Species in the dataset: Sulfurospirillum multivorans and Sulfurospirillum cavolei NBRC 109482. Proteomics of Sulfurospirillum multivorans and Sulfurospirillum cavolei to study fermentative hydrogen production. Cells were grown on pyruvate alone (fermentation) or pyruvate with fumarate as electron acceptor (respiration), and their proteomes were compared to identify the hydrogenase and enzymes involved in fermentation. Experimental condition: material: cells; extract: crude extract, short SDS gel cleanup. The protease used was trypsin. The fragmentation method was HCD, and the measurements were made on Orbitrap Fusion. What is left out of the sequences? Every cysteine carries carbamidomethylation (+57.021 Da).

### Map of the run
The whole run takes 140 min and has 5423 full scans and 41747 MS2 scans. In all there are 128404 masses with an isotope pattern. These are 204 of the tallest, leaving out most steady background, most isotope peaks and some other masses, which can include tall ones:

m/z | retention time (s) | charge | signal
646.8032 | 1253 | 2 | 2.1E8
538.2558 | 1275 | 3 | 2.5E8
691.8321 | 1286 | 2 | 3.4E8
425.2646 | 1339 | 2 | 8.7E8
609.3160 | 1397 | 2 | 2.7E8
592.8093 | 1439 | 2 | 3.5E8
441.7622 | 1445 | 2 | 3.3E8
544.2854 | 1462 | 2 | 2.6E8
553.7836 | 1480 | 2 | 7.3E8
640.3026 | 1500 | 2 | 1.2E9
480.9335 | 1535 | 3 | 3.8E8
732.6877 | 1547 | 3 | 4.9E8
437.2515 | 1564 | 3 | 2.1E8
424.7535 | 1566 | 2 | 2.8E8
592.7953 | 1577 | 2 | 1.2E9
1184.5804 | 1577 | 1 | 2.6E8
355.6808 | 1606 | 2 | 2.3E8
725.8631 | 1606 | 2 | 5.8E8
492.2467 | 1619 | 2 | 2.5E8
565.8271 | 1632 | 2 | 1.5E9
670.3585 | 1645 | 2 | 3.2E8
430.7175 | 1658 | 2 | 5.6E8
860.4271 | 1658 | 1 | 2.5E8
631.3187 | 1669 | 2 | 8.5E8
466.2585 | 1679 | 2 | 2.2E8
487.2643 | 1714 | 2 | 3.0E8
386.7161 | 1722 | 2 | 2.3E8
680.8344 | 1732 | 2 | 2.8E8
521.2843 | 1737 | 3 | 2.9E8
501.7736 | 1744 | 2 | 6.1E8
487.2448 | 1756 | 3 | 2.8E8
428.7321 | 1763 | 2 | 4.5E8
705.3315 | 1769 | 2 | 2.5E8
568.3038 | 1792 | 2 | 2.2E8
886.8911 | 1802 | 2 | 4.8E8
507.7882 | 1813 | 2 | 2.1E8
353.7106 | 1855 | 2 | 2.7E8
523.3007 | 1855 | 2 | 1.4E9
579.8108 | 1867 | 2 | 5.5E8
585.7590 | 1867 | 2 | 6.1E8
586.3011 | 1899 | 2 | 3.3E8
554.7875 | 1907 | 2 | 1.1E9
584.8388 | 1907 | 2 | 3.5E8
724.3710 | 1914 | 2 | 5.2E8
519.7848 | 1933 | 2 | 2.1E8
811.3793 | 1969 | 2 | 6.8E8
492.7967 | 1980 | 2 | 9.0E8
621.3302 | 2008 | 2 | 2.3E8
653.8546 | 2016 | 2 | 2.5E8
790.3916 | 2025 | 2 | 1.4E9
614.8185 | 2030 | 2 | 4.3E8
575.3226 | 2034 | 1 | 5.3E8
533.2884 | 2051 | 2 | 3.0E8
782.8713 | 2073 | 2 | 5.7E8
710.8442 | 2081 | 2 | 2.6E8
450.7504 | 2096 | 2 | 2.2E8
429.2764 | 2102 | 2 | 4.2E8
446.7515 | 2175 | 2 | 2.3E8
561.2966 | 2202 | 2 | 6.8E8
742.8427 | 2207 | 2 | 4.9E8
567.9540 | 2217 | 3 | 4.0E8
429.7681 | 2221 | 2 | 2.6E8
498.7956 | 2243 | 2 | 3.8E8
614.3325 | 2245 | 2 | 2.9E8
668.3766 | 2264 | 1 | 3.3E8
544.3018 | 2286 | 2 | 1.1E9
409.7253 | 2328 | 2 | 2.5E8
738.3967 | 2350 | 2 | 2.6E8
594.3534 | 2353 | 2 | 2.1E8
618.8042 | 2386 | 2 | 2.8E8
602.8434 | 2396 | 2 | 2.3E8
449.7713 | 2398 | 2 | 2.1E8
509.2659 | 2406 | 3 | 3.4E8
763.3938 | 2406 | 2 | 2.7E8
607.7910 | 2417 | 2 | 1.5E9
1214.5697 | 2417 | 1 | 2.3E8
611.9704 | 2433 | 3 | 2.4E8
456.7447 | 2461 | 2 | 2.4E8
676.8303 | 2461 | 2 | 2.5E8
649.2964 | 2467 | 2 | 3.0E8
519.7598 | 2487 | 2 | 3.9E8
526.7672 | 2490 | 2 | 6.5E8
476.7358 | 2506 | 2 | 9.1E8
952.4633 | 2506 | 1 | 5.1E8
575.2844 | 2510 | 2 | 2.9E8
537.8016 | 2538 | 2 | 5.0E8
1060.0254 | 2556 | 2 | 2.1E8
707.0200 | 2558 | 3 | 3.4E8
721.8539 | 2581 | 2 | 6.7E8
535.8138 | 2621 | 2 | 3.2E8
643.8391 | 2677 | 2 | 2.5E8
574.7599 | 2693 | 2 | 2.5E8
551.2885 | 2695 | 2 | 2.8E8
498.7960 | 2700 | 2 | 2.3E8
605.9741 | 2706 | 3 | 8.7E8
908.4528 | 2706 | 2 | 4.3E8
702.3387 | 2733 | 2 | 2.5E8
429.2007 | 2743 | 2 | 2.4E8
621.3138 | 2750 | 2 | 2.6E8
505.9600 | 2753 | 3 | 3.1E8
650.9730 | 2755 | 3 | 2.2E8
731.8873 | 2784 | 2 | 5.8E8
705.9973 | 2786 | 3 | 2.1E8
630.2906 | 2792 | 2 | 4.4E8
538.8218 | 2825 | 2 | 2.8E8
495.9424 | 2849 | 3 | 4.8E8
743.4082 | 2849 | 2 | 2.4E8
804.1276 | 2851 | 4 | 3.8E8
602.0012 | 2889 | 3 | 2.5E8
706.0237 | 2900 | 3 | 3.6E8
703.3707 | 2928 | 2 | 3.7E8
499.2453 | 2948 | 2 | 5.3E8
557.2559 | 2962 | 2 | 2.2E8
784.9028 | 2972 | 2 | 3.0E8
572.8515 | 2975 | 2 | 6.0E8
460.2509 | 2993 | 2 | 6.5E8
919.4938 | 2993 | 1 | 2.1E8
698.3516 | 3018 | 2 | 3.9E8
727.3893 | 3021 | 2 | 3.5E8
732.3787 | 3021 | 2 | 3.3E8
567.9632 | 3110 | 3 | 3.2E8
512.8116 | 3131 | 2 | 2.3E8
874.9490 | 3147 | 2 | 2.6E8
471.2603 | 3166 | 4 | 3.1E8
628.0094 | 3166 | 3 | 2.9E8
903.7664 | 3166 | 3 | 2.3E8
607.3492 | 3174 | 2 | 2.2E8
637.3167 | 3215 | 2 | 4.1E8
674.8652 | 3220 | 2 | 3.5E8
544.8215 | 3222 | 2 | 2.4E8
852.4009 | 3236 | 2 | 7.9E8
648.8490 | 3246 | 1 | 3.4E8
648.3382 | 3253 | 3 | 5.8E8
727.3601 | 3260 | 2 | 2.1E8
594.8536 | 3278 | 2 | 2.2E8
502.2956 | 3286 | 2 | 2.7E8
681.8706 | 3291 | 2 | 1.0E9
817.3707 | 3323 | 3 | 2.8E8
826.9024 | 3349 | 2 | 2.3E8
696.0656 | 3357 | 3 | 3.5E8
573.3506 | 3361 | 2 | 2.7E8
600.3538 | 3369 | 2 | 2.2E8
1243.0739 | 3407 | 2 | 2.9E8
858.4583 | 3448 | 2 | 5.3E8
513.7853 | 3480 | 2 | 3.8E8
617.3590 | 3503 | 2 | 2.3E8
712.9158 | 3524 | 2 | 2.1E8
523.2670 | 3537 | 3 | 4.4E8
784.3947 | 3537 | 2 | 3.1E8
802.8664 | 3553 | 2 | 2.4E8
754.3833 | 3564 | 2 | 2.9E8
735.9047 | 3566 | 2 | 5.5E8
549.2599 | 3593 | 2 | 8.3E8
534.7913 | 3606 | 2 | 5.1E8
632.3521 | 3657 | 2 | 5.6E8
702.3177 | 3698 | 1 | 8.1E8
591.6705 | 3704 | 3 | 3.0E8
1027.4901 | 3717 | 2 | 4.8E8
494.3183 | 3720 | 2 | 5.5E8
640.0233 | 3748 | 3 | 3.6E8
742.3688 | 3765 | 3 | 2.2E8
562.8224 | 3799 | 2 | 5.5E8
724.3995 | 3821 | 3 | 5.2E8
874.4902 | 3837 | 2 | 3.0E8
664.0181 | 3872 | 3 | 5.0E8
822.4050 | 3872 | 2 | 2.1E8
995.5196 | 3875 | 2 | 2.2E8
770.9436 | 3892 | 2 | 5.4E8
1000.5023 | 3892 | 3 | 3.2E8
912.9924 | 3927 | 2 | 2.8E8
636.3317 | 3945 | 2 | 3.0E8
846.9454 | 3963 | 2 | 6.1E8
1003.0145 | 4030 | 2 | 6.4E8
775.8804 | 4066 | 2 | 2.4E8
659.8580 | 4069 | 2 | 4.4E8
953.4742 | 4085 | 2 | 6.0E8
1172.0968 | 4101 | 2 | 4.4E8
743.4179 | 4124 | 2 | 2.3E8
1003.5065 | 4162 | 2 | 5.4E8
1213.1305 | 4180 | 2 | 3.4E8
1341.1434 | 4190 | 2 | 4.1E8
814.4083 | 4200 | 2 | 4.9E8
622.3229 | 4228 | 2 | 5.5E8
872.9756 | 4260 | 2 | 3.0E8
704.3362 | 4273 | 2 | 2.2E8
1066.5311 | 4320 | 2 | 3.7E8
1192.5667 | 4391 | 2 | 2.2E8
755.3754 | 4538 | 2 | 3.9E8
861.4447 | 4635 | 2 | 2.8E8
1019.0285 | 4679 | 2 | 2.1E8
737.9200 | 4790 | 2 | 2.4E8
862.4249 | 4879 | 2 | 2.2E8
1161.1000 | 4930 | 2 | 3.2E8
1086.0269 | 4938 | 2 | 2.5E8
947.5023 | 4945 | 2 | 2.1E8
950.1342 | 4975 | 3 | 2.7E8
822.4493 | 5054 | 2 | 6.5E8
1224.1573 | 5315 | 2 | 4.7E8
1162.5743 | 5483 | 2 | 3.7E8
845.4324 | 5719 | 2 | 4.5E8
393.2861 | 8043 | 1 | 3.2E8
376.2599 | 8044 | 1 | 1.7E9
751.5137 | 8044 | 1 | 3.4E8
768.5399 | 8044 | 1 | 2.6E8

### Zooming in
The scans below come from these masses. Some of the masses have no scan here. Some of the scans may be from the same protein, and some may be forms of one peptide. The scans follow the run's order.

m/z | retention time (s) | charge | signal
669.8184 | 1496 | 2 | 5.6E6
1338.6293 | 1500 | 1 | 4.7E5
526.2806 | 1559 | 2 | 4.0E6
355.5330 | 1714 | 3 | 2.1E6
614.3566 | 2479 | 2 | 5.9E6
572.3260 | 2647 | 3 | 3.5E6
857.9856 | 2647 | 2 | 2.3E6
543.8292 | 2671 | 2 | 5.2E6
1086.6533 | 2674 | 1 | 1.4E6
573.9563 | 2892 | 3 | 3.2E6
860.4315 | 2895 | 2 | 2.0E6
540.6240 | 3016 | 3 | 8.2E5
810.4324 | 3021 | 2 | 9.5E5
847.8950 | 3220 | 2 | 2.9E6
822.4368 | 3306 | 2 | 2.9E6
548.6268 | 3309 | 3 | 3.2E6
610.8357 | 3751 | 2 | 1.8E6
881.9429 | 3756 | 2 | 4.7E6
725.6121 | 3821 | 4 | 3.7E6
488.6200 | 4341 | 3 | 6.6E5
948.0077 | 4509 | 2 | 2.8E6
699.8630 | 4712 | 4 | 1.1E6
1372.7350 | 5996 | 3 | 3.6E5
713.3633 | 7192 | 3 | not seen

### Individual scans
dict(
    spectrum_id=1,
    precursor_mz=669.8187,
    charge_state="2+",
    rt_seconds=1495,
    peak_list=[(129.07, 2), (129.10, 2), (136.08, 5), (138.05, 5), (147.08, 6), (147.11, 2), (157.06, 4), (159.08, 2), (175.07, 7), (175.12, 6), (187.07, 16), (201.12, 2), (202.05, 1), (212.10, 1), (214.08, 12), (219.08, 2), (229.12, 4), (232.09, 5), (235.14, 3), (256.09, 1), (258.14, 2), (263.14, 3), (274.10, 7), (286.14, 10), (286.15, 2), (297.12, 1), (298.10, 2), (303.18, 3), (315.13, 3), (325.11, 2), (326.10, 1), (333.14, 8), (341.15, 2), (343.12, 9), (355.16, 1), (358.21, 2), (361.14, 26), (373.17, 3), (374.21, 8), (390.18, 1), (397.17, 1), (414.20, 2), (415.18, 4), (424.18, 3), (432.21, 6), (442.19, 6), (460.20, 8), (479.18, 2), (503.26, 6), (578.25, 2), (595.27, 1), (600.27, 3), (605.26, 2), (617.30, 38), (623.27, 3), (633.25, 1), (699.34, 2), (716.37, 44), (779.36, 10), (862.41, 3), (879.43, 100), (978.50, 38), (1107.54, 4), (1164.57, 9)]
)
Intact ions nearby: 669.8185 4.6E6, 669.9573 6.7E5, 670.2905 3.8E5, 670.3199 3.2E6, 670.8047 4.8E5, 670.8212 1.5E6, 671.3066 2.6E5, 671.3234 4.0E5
Assignments: 175.12 = y1 +R | 303.18 = y2 +Q | 374.21 = y3 +A | 503.26 = y4 +E | 617.30 = y5 +N | 716.37 = y6 +V | 879.43 = y7 +Y | 978.50 = y8 +V | 1107.54 = y9 +E | 1164.57 = y10 +G | 175.07 = b2 +SS | 232.09 = b3 +G | 361.14 = b4 +E | 460.20 = b5 +V | 623.27 = b6 +Y | 286.15 = y2-17 | 600.27 = y5-17 | 699.34 = y6-17 | 862.41 = y7-17 | 157.06 = b2-18 | 214.08 = b3-18 | 343.12 = b4-18 | 442.19 = b5-18 | 605.26 = b6-18 | 147.08 = a2 | 333.14 = a4 | 432.21 = a5 | 595.27 = a6 | 159.08 = int GE-28 | 187.07 = int GE | 201.12 = int EV-28 | 229.12 = int EV | 235.14 = int VY-28 | 256.09 = int SGE-18 | 263.14 = int VY | 274.10 = int SGE | 286.14 = int GEV | 297.12 = int NEA-18 | 315.13 = int NEA | 373.17 = int SGEV | 414.20 = int VNEA | 136.08 = immonium Y
Plausible peptides:
1. SSGEVYVNEAQR - firm, 99%
Source protein: L,L-diaminopimelate aminotransferase (dapL, A0AA86AJL3)

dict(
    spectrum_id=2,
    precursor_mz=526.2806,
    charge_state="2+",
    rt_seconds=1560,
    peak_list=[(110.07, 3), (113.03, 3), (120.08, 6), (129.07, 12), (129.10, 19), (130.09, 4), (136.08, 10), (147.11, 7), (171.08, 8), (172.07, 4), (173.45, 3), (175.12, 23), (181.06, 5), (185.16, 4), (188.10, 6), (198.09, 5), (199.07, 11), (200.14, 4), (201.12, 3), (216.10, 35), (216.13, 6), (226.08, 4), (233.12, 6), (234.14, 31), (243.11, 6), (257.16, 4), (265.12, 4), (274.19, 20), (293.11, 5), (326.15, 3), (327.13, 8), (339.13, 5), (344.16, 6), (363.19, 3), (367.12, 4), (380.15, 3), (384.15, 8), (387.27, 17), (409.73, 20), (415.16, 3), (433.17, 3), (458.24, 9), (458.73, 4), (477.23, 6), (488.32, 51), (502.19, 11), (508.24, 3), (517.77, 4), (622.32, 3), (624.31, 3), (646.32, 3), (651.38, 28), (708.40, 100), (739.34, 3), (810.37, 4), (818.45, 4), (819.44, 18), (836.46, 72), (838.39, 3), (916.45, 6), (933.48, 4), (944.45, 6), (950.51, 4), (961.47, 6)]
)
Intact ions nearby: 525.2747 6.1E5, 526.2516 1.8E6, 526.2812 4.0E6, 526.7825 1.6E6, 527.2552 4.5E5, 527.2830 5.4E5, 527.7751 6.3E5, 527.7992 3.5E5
Assignments: 175.12 = y1 +R | 274.19 = y2 +V | 387.27 = y3 +I | 488.32 = y4 +T | 651.38 = y5 +Y | 708.40 = y6 +G | 836.46 = y7 +Q | 950.51 = y8 +N | 216.10 = b2 +TN | 344.16 = b3 +Q | 257.16 = y2-17 | 818.45 = y7-18 | 819.44 = y7-17 | 409.73 = y7-18^2 | 933.48 = y8-17 | 198.09 = b2-18 | 199.07 = b2-17 | 326.15 = b3-18 | 327.13 = b3-17 | 384.15 = b4-17 | 188.10 = a2 | 517.77 = p-17^2 | 243.11 = int NQ | 265.12 = int YT | 136.08 = immonium Y
Plausible peptides:
1. TNQGYTIVR - firm, 99%
Source protein: Macrolide export ABC transporter, membrane fusion protein (SMUL_2422, A0AA86DYV4)

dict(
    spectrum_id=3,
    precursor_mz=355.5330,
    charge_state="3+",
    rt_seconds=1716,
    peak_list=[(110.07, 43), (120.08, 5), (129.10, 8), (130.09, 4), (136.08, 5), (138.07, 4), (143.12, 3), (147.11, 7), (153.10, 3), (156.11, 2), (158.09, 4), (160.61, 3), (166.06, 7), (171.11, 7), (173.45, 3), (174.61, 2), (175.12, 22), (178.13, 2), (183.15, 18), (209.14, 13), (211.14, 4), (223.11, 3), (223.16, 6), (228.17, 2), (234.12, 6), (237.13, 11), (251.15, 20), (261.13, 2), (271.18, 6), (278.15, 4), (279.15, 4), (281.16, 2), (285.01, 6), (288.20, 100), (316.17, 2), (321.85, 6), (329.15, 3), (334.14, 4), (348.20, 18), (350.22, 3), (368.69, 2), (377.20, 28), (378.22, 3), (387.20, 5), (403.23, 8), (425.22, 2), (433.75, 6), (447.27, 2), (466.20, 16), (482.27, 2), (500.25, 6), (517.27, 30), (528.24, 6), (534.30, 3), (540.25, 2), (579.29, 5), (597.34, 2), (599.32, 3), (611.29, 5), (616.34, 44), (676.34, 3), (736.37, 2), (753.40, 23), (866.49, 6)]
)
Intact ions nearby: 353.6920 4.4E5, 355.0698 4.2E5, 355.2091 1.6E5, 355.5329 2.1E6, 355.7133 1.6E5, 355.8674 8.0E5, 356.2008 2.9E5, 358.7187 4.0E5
Assignments: 175.12 = y1 +R | 288.20 = y2 +L | 403.23 = y3 +D | 517.27 = y4 +N | 616.34 = y5 +V | 753.40 = y6 +H | 377.20 = y6^2 | 866.49 = y7 +L | 433.75 = y7^2 | 482.27 = y8^2 +P | 321.85 = y8^3 | 158.09 = y1-17 | 271.18 = y2-17 | 500.25 = y4-17 | 599.32 = y5-17 | 736.37 = y6-17 | 368.69 = y6-17^2 | 171.11 = a2 | 183.15 = int PL-28 | 209.14 = int HV-28 | 211.14 = int PL | 223.16 = int LH-28 | 237.13 = int HV | 251.15 = int LH | 329.15 = int VND | 348.20 = int PLH | 350.22 = int LHV | 447.27 = int PLHV | 466.20 = int HVND | 676.34 = int PLHVND | 110.07 = immonium H
Plausible peptides:
1. TPLHVNDLR - firm, 99%
Source protein: Cytosol nonspecific dipeptidase (pepD, A0AA86AMC5)

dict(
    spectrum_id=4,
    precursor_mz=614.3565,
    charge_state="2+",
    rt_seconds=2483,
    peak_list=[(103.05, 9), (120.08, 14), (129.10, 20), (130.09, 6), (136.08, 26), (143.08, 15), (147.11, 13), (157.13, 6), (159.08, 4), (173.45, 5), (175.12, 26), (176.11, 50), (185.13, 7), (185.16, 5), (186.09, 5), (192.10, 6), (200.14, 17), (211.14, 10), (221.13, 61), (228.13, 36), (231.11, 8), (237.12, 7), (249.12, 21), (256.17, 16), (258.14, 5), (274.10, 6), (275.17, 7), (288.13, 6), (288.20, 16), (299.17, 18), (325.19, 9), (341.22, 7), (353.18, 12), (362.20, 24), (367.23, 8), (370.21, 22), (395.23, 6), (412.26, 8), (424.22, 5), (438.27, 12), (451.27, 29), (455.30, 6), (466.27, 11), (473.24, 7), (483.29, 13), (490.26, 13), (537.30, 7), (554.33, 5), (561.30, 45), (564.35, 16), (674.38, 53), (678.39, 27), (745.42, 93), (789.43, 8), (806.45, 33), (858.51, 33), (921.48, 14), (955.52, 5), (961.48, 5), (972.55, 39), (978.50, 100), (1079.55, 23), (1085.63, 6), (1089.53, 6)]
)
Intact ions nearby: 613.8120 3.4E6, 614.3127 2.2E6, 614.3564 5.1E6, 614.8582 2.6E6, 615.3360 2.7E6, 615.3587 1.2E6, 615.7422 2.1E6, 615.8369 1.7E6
Assignments: 147.11 = y1 +K | 275.17 = y2 +Q | 362.20 = y3 +S | 490.26 = y4 +Q | 561.30 = y5 +A | 674.38 = y6 +L | 745.42 = y7 +A | 858.51 = y8 +L | 972.55 = y9 +N | 1085.63 = y10 +L | 143.08 = b2 +AA | 256.17 = b3 +L | 370.21 = b4 +N | 483.29 = b5 +L | 554.33 = b6 +A | 129.10 = y1-18 | 130.09 = y1-17 | 258.14 = y2-17 | 473.24 = y4-17 | 955.52 = y9-17 | 353.18 = b4-17 | 466.27 = b5-17 | 537.30 = b6-17 | 455.30 = a5 | 299.17 = int ALN | 341.22 = int LNL | 412.26 = int ALNL
Plausible peptides:
1. AALNLALAQSQK - firm, 99%
Source protein: Macrolide export ABC transporter, membrane fusion protein (SMUL_2422, A0AA86DYV4)

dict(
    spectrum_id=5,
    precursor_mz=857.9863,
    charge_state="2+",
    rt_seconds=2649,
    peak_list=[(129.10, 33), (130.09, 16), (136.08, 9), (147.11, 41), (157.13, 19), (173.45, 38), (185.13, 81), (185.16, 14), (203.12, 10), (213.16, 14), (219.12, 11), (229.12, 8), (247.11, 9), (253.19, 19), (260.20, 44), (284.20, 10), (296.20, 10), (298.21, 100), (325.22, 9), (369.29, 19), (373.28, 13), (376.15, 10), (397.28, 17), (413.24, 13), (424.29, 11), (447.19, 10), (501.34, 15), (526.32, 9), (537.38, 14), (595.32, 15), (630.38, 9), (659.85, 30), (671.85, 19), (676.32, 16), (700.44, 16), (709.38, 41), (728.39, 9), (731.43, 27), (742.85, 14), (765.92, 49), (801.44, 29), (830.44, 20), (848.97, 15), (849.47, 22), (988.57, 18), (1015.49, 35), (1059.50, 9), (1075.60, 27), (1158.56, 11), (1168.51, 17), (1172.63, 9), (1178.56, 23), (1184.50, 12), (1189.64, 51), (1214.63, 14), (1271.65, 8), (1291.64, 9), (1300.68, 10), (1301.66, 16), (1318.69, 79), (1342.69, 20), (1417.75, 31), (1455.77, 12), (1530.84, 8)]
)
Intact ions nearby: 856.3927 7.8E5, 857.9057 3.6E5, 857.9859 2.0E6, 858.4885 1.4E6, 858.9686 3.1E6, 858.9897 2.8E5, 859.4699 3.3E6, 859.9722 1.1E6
Assignments: 147.11 = y1 +K | 260.20 = y2 +L | 373.28 = y3 +I | 501.34 = y4 +Q | 630.38 = y5 +E | 731.43 = y6 +T | 988.57 = y8 +EK | 1075.60 = y9 +S | 1189.64 = y10 +N | 595.32 = y10^2 | 1318.69 = y11 +E | 659.85 = y11^2 | 1417.75 = y12 +V | 709.38 = y12^2 | 1530.84 = y13 +L | 765.92 = y13^2 | 801.44 = y14^2 +A | 185.13 = b2 +IA | 298.21 = b3 +L | 397.28 = b4 +V | 526.32 = b5 +E | 1214.63 = b11 | 1342.69 = b12 +Q | 671.85 = b12^2 | 1455.77 = b13 +I | 728.39 = b13^2 | 129.10 = y1-18 | 130.09 = y1-17 | 1300.68 = y11-18 | 1301.66 = y11-17 | 157.13 = a2 | 369.29 = a4 | 848.97 = p-18^2 | 849.47 = p-17^2 | 185.16 = int LV-28 | 213.16 = int LV | 229.12 = int VE | 284.20 = int ALV | 413.24 = int ALVE
Plausible peptides:
1. IALVENSEKTEQILK - firm, 99%
Source protein: L,L-diaminopimelate aminotransferase (dapL, A0AA86AJL3)
Apparently also in the isolation window: KPVVIYPELPESSEK [z=2] - 325.22 = b3 | 424.29 = b4 | 537.38 = b5 | 676.32 = y6 | 700.44 = b6 | 1015.49 = y9 | 1178.56 = y10 | 1291.64 = y11

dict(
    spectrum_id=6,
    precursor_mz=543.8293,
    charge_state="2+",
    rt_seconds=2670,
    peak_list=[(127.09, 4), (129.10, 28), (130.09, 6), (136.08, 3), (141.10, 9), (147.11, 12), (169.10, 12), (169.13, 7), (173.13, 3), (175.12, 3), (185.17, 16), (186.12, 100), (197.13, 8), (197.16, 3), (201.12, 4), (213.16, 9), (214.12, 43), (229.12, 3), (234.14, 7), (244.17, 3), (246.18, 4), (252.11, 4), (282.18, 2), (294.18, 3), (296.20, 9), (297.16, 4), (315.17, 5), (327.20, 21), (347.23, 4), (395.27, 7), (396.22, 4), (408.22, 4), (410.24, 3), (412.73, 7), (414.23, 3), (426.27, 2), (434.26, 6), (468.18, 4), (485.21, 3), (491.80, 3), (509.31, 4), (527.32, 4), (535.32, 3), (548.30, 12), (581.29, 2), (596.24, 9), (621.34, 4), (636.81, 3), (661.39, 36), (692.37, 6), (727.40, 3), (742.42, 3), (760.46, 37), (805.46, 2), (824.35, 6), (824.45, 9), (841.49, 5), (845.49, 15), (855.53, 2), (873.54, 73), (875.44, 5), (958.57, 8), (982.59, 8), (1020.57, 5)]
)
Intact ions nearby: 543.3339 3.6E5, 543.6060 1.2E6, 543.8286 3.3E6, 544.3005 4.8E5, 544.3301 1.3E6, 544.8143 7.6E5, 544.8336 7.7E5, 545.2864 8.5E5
Assignments: 147.11 = y1 +K | 234.14 = y2 +S | 347.23 = y3 +I | 434.26 = y4 +S | 548.30 = y5 +N | 661.39 = y6 +L | 760.46 = y7 +V | 873.54 = y8 +L | 214.12 = b2 +NV | 327.20 = b3 +L | 426.27 = b4 +V | 129.10 = y1-18 | 130.09 = y1-17 | 855.53 = y8-18 | 186.12 = a2 | 173.13 = int SI-28 | 185.17 = int VL-28 | 201.12 = int SI | 213.16 = int VL | 297.16 = int LNS-18 | 315.17 = int LNS | 414.23 = int VLNS
Plausible peptides:
1. NVLVLNSISK - good, 90%
2. NVLVINSISK - speculative, 5%
Leucine and isoleucine cannot be told apart here.
Source protein: L,L-diaminopimelate aminotransferase (dapL, A0AA86AJL3)

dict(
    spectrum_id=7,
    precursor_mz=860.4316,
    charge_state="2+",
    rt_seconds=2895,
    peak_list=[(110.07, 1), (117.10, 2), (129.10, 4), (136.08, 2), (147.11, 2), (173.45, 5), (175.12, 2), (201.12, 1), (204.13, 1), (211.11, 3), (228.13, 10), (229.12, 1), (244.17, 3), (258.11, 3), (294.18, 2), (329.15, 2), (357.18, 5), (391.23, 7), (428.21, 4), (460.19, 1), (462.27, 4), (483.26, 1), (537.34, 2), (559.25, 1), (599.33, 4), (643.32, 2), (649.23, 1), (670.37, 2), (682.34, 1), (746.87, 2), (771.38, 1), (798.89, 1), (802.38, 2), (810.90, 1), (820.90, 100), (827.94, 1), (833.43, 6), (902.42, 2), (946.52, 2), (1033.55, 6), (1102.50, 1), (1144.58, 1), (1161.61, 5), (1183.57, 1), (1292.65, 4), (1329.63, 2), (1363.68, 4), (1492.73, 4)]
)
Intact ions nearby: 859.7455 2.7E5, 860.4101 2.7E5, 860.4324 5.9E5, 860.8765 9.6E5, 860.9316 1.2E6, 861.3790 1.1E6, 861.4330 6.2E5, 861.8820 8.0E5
Assignments: 147.11 = y1 +K | 294.18 = y2 +F | 391.23 = y3 +P | 462.27 = y4 +A | 599.33 = y5 +H | 670.37 = y6 +A | 833.43 = y7 +Y | 946.52 = y8 +I | 1033.55 = y9 +S | 1161.61 = y10 +Q | 1292.65 = y11 +M | 1363.68 = y12 +A | 682.34 = y12^2 | 1492.73 = y13 +E | 746.87 = y13^2 | 810.90 = y14^2 +Q | 228.13 = b2 +VQ | 357.18 = b3 +E | 428.21 = b4 +A | 559.25 = b5 +M | 1329.63 = b12 | 129.10 = y1-18 | 1144.58 = y10-17 | 802.38 = y14-17^2 | 211.11 = b2-17 | 329.15 = int QEA | 460.19 = int QEAM | 110.07 = immonium H | 136.08 = immonium Y
Plausible peptides:
1. VQEAMQSIYAHAPFK - firm, 99%
Source protein: Cytosol nonspecific dipeptidase (pepD, A0AA86AMC5)

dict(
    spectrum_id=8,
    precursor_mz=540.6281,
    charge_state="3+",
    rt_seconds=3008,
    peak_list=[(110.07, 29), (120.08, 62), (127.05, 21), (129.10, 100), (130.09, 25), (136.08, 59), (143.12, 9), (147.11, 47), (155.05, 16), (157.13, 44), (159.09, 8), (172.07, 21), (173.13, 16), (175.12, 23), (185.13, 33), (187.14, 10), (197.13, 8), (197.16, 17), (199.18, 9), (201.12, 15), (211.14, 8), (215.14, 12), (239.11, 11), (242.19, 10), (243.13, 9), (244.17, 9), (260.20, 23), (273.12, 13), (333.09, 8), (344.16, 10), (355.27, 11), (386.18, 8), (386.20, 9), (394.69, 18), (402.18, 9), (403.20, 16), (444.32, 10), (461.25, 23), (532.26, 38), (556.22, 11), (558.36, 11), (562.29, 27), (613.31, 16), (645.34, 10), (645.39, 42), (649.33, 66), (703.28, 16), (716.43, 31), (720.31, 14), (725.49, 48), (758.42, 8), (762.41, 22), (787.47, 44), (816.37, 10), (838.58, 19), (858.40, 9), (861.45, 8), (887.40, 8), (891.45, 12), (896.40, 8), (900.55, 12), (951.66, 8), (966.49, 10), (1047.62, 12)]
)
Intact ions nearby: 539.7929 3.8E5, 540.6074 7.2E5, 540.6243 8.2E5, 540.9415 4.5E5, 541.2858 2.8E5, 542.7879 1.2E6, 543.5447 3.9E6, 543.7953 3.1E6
Assignments: 147.11 = y1 +K | 260.20 = y2 +I | 187.14 = y3^2 +I | 444.32 = y4 +A | 558.36 = y5 +N | 645.39 = y6 +S | 716.43 = y7 +A | 787.47 = y8 +A | 900.55 = y9 +I | 1047.62 = y10 +F | 172.07 = b2 +GN | 720.31 = b6 | 129.10 = y1-18 | 130.09 = y1-17 | 242.19 = y2-18 | 355.27 = y3-18 | 155.05 = b2-17 | 556.22 = b5-17 | 703.28 = b6-17 | 816.37 = b7-17 | 887.40 = b8-17 | 273.12 = int ASN | 344.16 = int AASN | 386.18 = int THF | 386.20 = int SNAI | 402.18 = int YTH | 110.07 = immonium H | 120.08 = immonium F | 136.08 = immonium Y
Plausible peptides:
1. GNYTHFIAASNAIIK - good, 90%
Source protein: Cytosol nonspecific dipeptidase (pepD, A0AA86AMC5)

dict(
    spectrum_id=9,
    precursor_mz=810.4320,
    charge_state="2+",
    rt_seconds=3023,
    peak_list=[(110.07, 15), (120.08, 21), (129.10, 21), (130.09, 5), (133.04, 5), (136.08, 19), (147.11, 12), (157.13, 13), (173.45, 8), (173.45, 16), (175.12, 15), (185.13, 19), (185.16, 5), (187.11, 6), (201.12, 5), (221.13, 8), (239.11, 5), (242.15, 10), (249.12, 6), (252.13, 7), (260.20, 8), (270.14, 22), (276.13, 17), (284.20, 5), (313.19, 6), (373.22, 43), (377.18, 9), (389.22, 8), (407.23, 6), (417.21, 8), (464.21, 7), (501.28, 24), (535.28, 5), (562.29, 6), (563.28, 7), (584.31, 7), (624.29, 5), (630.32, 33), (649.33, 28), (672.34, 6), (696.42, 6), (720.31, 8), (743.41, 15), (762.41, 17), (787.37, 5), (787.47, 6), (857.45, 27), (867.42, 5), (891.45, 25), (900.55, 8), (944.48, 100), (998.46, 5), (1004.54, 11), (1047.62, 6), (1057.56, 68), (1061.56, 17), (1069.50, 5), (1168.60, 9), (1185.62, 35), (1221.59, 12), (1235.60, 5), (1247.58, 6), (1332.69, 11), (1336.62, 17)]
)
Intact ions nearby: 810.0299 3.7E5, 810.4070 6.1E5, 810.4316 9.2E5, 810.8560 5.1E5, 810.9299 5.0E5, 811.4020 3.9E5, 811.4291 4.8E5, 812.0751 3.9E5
Same neutral mass as scan 8, at another charge and at about the same time. Recurring here: that scan's b6, y1, y2, y8, y9 and y10.
Assignments: 147.11 = y1 +K | 260.20 = y2 +I | 787.47 = y8 | 900.55 = y9 +I | 1047.62 = y10 +F | 720.31 = b6 | 1247.58 = b12 | 624.29 = b12^2 | 129.10 = y1-18 | 130.09 = y1-17 | 110.07 = immonium H | 120.08 = immonium F | 136.08 = immonium Y
Plausible peptides:
1. GNYTHFIAASNAIIK - good, 90%
Source protein: Cytosol nonspecific dipeptidase (pepD, A0AA86AMC5)

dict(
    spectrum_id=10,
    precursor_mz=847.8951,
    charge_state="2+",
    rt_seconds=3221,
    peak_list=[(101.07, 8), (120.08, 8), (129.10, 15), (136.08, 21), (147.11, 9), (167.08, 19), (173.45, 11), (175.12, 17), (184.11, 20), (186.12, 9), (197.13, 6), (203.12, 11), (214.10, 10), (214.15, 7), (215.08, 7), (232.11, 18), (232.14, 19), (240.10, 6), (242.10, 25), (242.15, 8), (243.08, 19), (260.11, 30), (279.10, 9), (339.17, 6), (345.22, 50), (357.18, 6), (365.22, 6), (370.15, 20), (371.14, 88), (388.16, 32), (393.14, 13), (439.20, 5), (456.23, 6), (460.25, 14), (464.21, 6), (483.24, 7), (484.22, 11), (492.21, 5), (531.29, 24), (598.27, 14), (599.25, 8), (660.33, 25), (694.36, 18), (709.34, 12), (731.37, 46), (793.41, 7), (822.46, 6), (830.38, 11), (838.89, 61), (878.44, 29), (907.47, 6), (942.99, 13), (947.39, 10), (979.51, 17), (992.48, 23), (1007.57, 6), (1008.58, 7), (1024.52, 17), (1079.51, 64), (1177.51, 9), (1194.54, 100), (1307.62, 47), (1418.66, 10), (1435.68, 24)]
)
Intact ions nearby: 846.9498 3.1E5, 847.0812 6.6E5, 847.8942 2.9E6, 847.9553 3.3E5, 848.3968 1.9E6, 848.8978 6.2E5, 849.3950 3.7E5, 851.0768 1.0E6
Assignments: 175.12 = y1 +R | 232.14 = y2 +G | 345.22 = y3 +I | 460.25 = y4 +D | 531.29 = y5 +A | 660.33 = y6 +E | 731.37 = y7 +A | 878.44 = y8 +F | 992.48 = y9 +N | 1079.51 = y10 +S | 1194.54 = y11 +D | 1307.62 = y12 +I | 1435.68 = y13 +Q | 260.11 = b2 +QM | 388.16 = b3 +Q | 1177.51 = y11-17 | 1418.66 = y13-17 | 709.34 = y13-18^2 | 242.10 = b2-18 | 243.08 = b2-17 | 370.15 = b3-18 | 371.14 = b3-17 | 483.24 = b4-18 | 484.22 = b4-17 | 598.27 = b5-18 | 599.25 = b5-17 | 947.39 = b8-17 | 101.07 = a1 | 232.11 = a2 | 838.89 = p-18^2 | 214.15 = int QI-28 | 242.15 = int QI | 357.18 = int QID | 120.08 = immonium F
Plausible peptides:
1. QMQIDSNFAEADIGR - firm, 99%
Source protein: Macrolide export ABC transporter, membrane fusion protein (SMUL_2422, A0AA86DYV4)
Apparently also in the isolation window: YDNVYAEVSFDIDGKKPGHVER [z=3] - 279.10 = b2 | 393.14 = b3 | 492.21 = b4 | 694.36 = y6 | 822.46 = y7 | 1007.57 = y9

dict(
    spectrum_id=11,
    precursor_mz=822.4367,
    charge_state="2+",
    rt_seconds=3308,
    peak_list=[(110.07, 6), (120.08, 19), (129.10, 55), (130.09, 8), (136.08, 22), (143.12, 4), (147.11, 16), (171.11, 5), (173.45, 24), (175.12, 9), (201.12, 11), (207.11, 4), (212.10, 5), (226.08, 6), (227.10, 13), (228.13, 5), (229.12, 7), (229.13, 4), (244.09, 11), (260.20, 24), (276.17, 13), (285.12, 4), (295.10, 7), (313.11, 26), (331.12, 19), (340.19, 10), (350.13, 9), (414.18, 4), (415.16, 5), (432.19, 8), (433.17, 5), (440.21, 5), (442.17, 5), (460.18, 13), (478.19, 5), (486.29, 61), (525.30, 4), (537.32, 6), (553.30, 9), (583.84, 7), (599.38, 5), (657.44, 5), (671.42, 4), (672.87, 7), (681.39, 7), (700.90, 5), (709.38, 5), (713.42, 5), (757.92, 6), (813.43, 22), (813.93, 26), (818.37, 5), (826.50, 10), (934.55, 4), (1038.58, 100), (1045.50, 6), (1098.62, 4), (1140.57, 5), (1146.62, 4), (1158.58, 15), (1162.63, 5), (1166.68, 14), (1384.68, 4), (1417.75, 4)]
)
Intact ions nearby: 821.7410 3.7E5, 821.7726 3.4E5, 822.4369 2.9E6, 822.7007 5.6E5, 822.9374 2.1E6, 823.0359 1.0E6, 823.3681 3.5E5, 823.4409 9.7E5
Assignments: 147.11 = y1 +K | 260.20 = y2 +L | 486.29 = y4 +PE | 599.38 = y5 +L | 713.42 = y6 +N | 826.50 = y7 +I | 1038.58 = y9 +PD | 1166.68 = y10 +K | 583.84 = y10^2 | 700.90 = y12^2 +SF | 757.92 = y13^2 +N | 244.09 = b2 +EN | 331.12 = b3 +S | 478.19 = b4 +F | 818.37 = b7 +KPD | 1045.50 = b9 +IN | 1158.58 = b10 +L | 1384.68 = b12 +PE | 129.10 = y1-18 | 130.09 = y1-17 | 226.08 = b2-18 | 313.11 = b3-18 | 460.18 = b4-18 | 1140.57 = b10-18 | 813.43 = p-18^2 | 201.12 = int DI-28 | 227.10 = int PE | 228.13 = int IN | 229.12 = int DI | 276.17 = int FK | 340.19 = int LPE | 440.21 = int PDIN | 553.30 = int PDINL | 120.08 = immonium F | 813.93 = p-18^2 iso1
Plausible peptides:
1. ENSFKPDINLPELK - firm, 99%
Source protein: L,L-diaminopimelate aminotransferase (dapL, A0AA86AJL3)

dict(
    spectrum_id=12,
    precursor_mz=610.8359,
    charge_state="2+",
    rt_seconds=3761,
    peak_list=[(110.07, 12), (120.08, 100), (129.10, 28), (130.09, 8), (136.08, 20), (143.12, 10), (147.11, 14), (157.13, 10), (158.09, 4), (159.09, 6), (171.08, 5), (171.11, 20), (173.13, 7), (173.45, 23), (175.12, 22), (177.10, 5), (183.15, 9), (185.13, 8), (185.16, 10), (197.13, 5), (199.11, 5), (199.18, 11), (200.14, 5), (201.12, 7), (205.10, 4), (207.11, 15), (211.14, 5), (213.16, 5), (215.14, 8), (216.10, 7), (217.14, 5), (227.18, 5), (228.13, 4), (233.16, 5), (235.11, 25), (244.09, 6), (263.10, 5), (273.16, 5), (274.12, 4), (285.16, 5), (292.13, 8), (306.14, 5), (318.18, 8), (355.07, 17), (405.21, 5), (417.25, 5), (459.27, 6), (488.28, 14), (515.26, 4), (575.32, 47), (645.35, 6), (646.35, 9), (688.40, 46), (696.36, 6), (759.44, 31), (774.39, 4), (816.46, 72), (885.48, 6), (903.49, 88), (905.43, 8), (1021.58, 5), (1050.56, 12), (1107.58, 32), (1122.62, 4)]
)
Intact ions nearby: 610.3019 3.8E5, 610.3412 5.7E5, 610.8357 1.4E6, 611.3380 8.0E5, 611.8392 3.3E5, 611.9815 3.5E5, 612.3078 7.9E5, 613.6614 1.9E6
Assignments: 175.12 = y1 +R | 417.25 = y3 +LE | 488.28 = y4 +A | 575.32 = y5 +S | 688.40 = y6 +L | 759.44 = y7 +A | 816.46 = y8 +G | 903.49 = y9 +S | 1050.56 = y10 +F | 1107.58 = y11 +G | 171.11 = b2 +LG | 318.18 = b3 +F | 405.21 = b4 +S | 646.35 = b7 +GAL | 158.09 = y1-17 | 885.48 = y9-18 | 515.26 = b6-18 | 143.12 = a2 | 157.13 = int AL-28 | 173.13 = int LS-28 | 177.10 = int GF-28 | 185.13 = int AL | 201.12 = int LS | 205.10 = int GF | 207.11 = int FS-28 | 216.10 = int SGA | 235.11 = int FS | 274.12 = int GFS-18 | 292.13 = int GFS | 120.08 = immonium F
Plausible peptides:
1. LGFSGALSALER - firm, 99%
Source protein: tRNA pseudouridine synthase B (truB, A0AA86AN36)
Apparently also in the isolation window: EWMEWIGNR [z=2] - 459.27 = y4 | 645.35 = y5 | 774.39 = y6 | 905.43 = y7

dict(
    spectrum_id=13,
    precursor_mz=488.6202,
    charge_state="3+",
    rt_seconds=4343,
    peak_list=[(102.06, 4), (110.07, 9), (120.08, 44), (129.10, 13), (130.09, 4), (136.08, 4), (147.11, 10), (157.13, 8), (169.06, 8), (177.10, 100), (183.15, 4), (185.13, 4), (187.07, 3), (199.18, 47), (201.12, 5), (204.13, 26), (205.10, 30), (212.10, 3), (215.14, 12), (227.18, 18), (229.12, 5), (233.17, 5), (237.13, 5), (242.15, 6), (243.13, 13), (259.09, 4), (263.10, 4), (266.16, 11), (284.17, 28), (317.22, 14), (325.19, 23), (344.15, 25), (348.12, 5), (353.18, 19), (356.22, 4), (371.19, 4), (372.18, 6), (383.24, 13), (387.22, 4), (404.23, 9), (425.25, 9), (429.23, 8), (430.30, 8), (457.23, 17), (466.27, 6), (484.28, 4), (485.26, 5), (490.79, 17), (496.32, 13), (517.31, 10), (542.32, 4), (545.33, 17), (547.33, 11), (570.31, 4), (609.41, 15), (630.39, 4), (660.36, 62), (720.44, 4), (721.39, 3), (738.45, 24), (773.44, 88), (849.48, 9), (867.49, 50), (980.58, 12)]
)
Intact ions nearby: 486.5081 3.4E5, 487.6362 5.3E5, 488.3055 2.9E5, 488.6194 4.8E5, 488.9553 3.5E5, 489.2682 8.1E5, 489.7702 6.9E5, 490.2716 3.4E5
Assignments: 147.11 = y1 +K | 284.17 = y2 +H | 383.24 = y3 +V | 496.32 = y4 +L | 609.41 = y5 +L | 738.45 = y6 +E | 867.49 = y7 +E | 980.58 = y8 +I | 490.79 = y8^2 | 547.33 = y9^2 +L | 187.07 = b2 +EG | 371.19 = b4 +AL | 484.28 = b5 +L | 129.10 = y1-18 | 130.09 = y1-17 | 266.16 = y2-18 | 720.44 = y6-18 | 849.48 = y7-18 | 425.25 = y7-18^2 | 630.39 = y11-18^2 | 169.06 = b2-18 | 353.18 = b4-18 | 466.27 = b5-18 | 102.06 = a1 | 242.15 = int GAL | 356.22 = int LIE | 372.18 = int IEE | 485.26 = int LIEE | 110.07 = immonium H
Plausible peptides:
1. EGALLIEELLVHK - firm, 99%
Source protein: NADH-ubiquinone oxidoreductase chain G (nuoG, A0AA86DX95)

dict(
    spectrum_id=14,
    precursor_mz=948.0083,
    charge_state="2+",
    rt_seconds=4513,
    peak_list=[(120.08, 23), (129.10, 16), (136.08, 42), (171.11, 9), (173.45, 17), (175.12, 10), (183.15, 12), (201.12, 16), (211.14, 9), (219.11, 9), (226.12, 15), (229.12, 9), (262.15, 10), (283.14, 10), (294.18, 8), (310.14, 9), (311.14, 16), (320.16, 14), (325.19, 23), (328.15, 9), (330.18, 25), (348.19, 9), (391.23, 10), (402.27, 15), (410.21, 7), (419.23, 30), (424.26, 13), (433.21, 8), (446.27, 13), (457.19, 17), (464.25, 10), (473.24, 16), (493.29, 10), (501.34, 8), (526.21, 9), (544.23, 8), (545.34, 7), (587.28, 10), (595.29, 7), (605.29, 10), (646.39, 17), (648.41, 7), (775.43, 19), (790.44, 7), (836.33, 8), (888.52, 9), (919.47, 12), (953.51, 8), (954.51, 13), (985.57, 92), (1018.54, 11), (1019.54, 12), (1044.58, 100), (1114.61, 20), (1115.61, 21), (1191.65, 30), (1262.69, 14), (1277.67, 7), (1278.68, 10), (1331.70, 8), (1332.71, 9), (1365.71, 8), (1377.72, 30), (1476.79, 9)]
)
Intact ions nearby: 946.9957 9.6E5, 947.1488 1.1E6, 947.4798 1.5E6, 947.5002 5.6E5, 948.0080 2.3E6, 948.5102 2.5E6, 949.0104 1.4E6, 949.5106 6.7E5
Assignments: 402.27 = y4 | 501.34 = y5 +V | 648.41 = y6 +F | 1044.58 = y10 | 1191.65 = y11 +F | 1262.69 = y12 +A | 1377.72 = y13 +D | 1476.79 = y14 +V | 201.12 = b2 +VT | 348.19 = b3 +F | 419.23 = b4 +A | 129.10 = y1-18 | 330.18 = b3-18 | 391.23 = a4 | 320.16 = int TFA | 433.21 = int FAVD | 120.08 = immonium F
Plausible peptides:
1. VTFAVDAFPNNAFVGVVK - firm, 99%
Source protein: Macrolide export ABC transporter, membrane fusion protein (SMUL_2422, A0AA86DYV4)
Apparently also in the isolation window: YFVANPQVVPTEESYEPLETVALSR [z=3] - 175.12 = y1 | 262.15 = y2 | 311.14 = b2 | 410.21 = b3 | 446.27 = y4 | 545.34 = y5 | 595.29 = b5 | 646.39 = y6 | 775.43 = y7 | 888.52 = y8 | 919.47 = b8 | 985.57 = y9 | 1018.54 = b9 | 1114.61 = y10 | 1277.67 = y11

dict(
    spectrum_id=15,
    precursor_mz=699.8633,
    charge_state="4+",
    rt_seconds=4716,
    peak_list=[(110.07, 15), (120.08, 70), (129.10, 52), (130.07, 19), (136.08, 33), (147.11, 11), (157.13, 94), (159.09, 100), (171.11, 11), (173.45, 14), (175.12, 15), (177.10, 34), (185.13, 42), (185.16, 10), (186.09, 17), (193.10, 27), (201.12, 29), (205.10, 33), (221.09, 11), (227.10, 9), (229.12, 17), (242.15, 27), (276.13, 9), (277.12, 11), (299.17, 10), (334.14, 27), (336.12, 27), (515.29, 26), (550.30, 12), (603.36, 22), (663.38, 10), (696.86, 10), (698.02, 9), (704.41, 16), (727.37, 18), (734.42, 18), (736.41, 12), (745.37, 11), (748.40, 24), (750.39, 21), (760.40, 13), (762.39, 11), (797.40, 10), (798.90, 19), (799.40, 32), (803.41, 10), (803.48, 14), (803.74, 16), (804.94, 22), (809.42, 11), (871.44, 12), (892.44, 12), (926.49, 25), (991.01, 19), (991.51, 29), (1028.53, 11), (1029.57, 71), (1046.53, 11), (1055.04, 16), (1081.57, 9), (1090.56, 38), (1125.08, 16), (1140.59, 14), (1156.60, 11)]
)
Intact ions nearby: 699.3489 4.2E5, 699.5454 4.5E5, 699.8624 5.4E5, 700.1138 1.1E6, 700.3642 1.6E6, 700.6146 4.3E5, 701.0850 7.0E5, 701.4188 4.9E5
Assignments: 175.12 = y1 +R | 603.36 = y5 | 704.41 = y6 +T | 803.48 = y7 +V | 1029.57 = y9 +PE | 515.29 = y9^2 | 736.41 = y13^2 | 804.94 = y14^2 +H | 926.49 = y16^2 +GW | 991.01 = y17^2 +E | 1055.04 = y18^2 +Q | 1090.56 = y19^2 +A | 727.37 = y19^3 | 760.40 = y20^3 +V | 803.41 = y21^3 +E | 871.44 = y23^3 +GF | 185.13 = b2 +AL | 242.15 = b3 +G | 1046.53 = y18-17^2 | 799.40 = b8-17 | 157.13 = a2 | 171.11 = int LG | 177.10 = int GF-28 | 201.12 = int VT | 205.10 = int GF | 227.10 = int PE | 229.12 = int EV | 277.12 = int FE | 299.17 = int VAQ | 334.14 = int GFE | 110.07 = immonium H | 120.08 = immonium F | 159.09 = immonium W | 803.74 = y21^3 iso1 | 991.51 = y17^2 iso1
Plausible peptides:
1. ALGFEVAQEGWHGAWKPEVTPFALR - firm, 99%
Source protein: Cytosol nonspecific dipeptidase (pepD, A0AA86AMC5)

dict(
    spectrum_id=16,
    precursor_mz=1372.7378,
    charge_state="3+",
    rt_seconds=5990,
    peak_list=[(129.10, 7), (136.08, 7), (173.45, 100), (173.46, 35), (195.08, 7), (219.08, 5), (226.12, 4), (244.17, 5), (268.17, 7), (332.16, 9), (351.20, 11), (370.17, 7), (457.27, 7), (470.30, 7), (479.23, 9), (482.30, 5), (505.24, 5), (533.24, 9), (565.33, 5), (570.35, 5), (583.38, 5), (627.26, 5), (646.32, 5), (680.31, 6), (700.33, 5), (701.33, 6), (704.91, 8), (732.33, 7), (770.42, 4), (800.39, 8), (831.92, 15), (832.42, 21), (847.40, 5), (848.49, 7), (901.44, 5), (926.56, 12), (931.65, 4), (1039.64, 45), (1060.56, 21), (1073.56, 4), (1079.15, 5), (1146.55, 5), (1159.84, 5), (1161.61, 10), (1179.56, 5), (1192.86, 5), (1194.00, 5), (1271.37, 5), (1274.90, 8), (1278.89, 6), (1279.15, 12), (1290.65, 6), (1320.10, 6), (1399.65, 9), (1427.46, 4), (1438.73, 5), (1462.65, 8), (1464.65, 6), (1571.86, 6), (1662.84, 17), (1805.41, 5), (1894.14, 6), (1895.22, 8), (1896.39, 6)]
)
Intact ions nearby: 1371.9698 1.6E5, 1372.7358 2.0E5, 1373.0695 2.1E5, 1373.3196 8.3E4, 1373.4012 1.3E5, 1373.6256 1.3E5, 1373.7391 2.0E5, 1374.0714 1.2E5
Assignments: 848.49 = y7 | 1060.56 = y9 +PD | 1161.61 = y10 +T | 1290.65 = y11 +E | 1662.84 = y14 +PQF | 831.92 = y14^2 | 457.27 = b4 | 570.35 = b5 +L | 926.56 = b8 +KDI | 1039.64 = b9 +I | 704.91 = b13^2 | 1571.86 = b14 +Y | 129.10 = y1-18 | 268.17 = int PAV | 332.16 = int AYP | 370.17 = int PSNA | 470.30 = int LLKD | 482.30 = int PAVTL | 533.24 = int PSNAY | 700.33 = int PQFETP | 136.08 = immonium Y | 701.33 = int PQFETP iso1 | 832.42 = y14^2 iso1
Plausible peptides:
1. LTELLKDIIPSNAYPAVTLTIGEPQFETPDFIQEALK as its M+1 isotope - good, 90%
Source protein: L,L-diaminopimelate aminotransferase (dapL, A0AA86AJL3)

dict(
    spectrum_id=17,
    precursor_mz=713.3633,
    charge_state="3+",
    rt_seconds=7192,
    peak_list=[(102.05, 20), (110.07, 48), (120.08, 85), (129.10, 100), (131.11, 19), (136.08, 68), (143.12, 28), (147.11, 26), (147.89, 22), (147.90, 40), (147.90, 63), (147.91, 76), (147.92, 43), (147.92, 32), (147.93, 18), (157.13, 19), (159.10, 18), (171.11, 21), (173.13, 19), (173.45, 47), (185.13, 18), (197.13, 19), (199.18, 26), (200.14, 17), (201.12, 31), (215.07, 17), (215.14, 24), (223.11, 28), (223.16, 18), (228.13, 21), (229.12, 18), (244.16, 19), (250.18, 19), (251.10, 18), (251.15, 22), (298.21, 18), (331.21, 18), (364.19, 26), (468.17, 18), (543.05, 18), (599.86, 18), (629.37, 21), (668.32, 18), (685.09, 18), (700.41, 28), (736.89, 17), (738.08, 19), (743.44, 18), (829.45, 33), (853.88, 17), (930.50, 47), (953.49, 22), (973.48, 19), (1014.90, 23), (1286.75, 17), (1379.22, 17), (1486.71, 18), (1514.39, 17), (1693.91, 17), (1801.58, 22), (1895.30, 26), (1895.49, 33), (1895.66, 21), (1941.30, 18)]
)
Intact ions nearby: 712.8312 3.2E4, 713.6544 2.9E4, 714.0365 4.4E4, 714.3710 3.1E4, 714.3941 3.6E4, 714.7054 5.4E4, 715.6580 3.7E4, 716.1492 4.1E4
Assignments: none made
Plausible peptides: unassigned
Seems to contain ions of: SYLIDLNYDITEAANIGVR [z=3] - 251.10 = b2 | 331.21 = y3 | 364.19 = b3 | 629.37 = y6 | 700.41 = y7 | 829.45 = y8 | 930.50 = y9

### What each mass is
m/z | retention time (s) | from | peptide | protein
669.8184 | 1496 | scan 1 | SSGEVYVNEAQR | dapL
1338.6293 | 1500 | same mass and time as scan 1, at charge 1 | SSGEVYVNEAQR | dapL
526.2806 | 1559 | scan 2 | TNQGYTIVR | Macrolide export ABC transporter, membrane fusion protein (A0AA86DYV4)
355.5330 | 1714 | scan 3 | TPLHVNDLR | pepD
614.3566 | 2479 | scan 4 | AALNLALAQSQK | Macrolide export ABC transporter, membrane fusion protein (A0AA86DYV4)
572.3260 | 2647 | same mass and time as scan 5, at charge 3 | IALVENSEKTEQILK | dapL
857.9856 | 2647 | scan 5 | IALVENSEKTEQILK | dapL
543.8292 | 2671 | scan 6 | NVLVLNSISK | dapL
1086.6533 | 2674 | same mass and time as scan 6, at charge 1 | NVLVLNSISK | dapL
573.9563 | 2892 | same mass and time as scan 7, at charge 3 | VQEAMQSIYAHAPFK | pepD
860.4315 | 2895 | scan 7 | VQEAMQSIYAHAPFK | pepD
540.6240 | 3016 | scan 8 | GNYTHFIAASNAIIK | pepD
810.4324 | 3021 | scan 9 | GNYTHFIAASNAIIK | pepD
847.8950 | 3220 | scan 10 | QMQIDSNFAEADIGR | Macrolide export ABC transporter, membrane fusion protein (A0AA86DYV4)
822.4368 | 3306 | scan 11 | ENSFKPDINLPELK | dapL
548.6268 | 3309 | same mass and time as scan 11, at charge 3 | ENSFKPDINLPELK | dapL
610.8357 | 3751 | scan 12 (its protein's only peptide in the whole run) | LGFSGALSALER | truB (rests on one peptide)
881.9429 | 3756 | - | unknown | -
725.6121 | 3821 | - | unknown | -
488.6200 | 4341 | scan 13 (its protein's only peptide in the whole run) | EGALLIEELLVHK | nuoG (rests on one peptide)
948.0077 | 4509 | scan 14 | VTFAVDAFPNNAFVGVVK | Macrolide export ABC transporter, membrane fusion protein (A0AA86DYV4)
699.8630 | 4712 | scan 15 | ALGFEVAQEGWHGAWKPEVTPFALR | pepD
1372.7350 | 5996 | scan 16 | LTELLKDIIPSNAYPAVTLTIGEPQFETPDFIQEALK as its M+1 isotope | dapL
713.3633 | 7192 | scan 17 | unknown | -

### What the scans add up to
- Scans 1, 5, 6, 11 and 16: 5 peptides of L,L-diaminopimelate aminotransferase (dapL, A0AA86AJL3). These scans cover residues 11-47, 59-70, 141-154, 223-232 and 352-366 of its 375 residues.
- Scans 2, 4, 10 and 14: 4 peptides of Macrolide export ABC transporter, membrane fusion protein (SMUL_2422, A0AA86DYV4). These scans cover residues 156-167, 170-178, 214-228 and 235-252 of its 396 residues.
- Scans 3, 7, 8, 9 and 15: 4 peptides of Cytosol nonspecific dipeptidase (pepD, A0AA86AMC5). These scans cover residues 238-246, 255-269 and 331-370 of its 429 residues.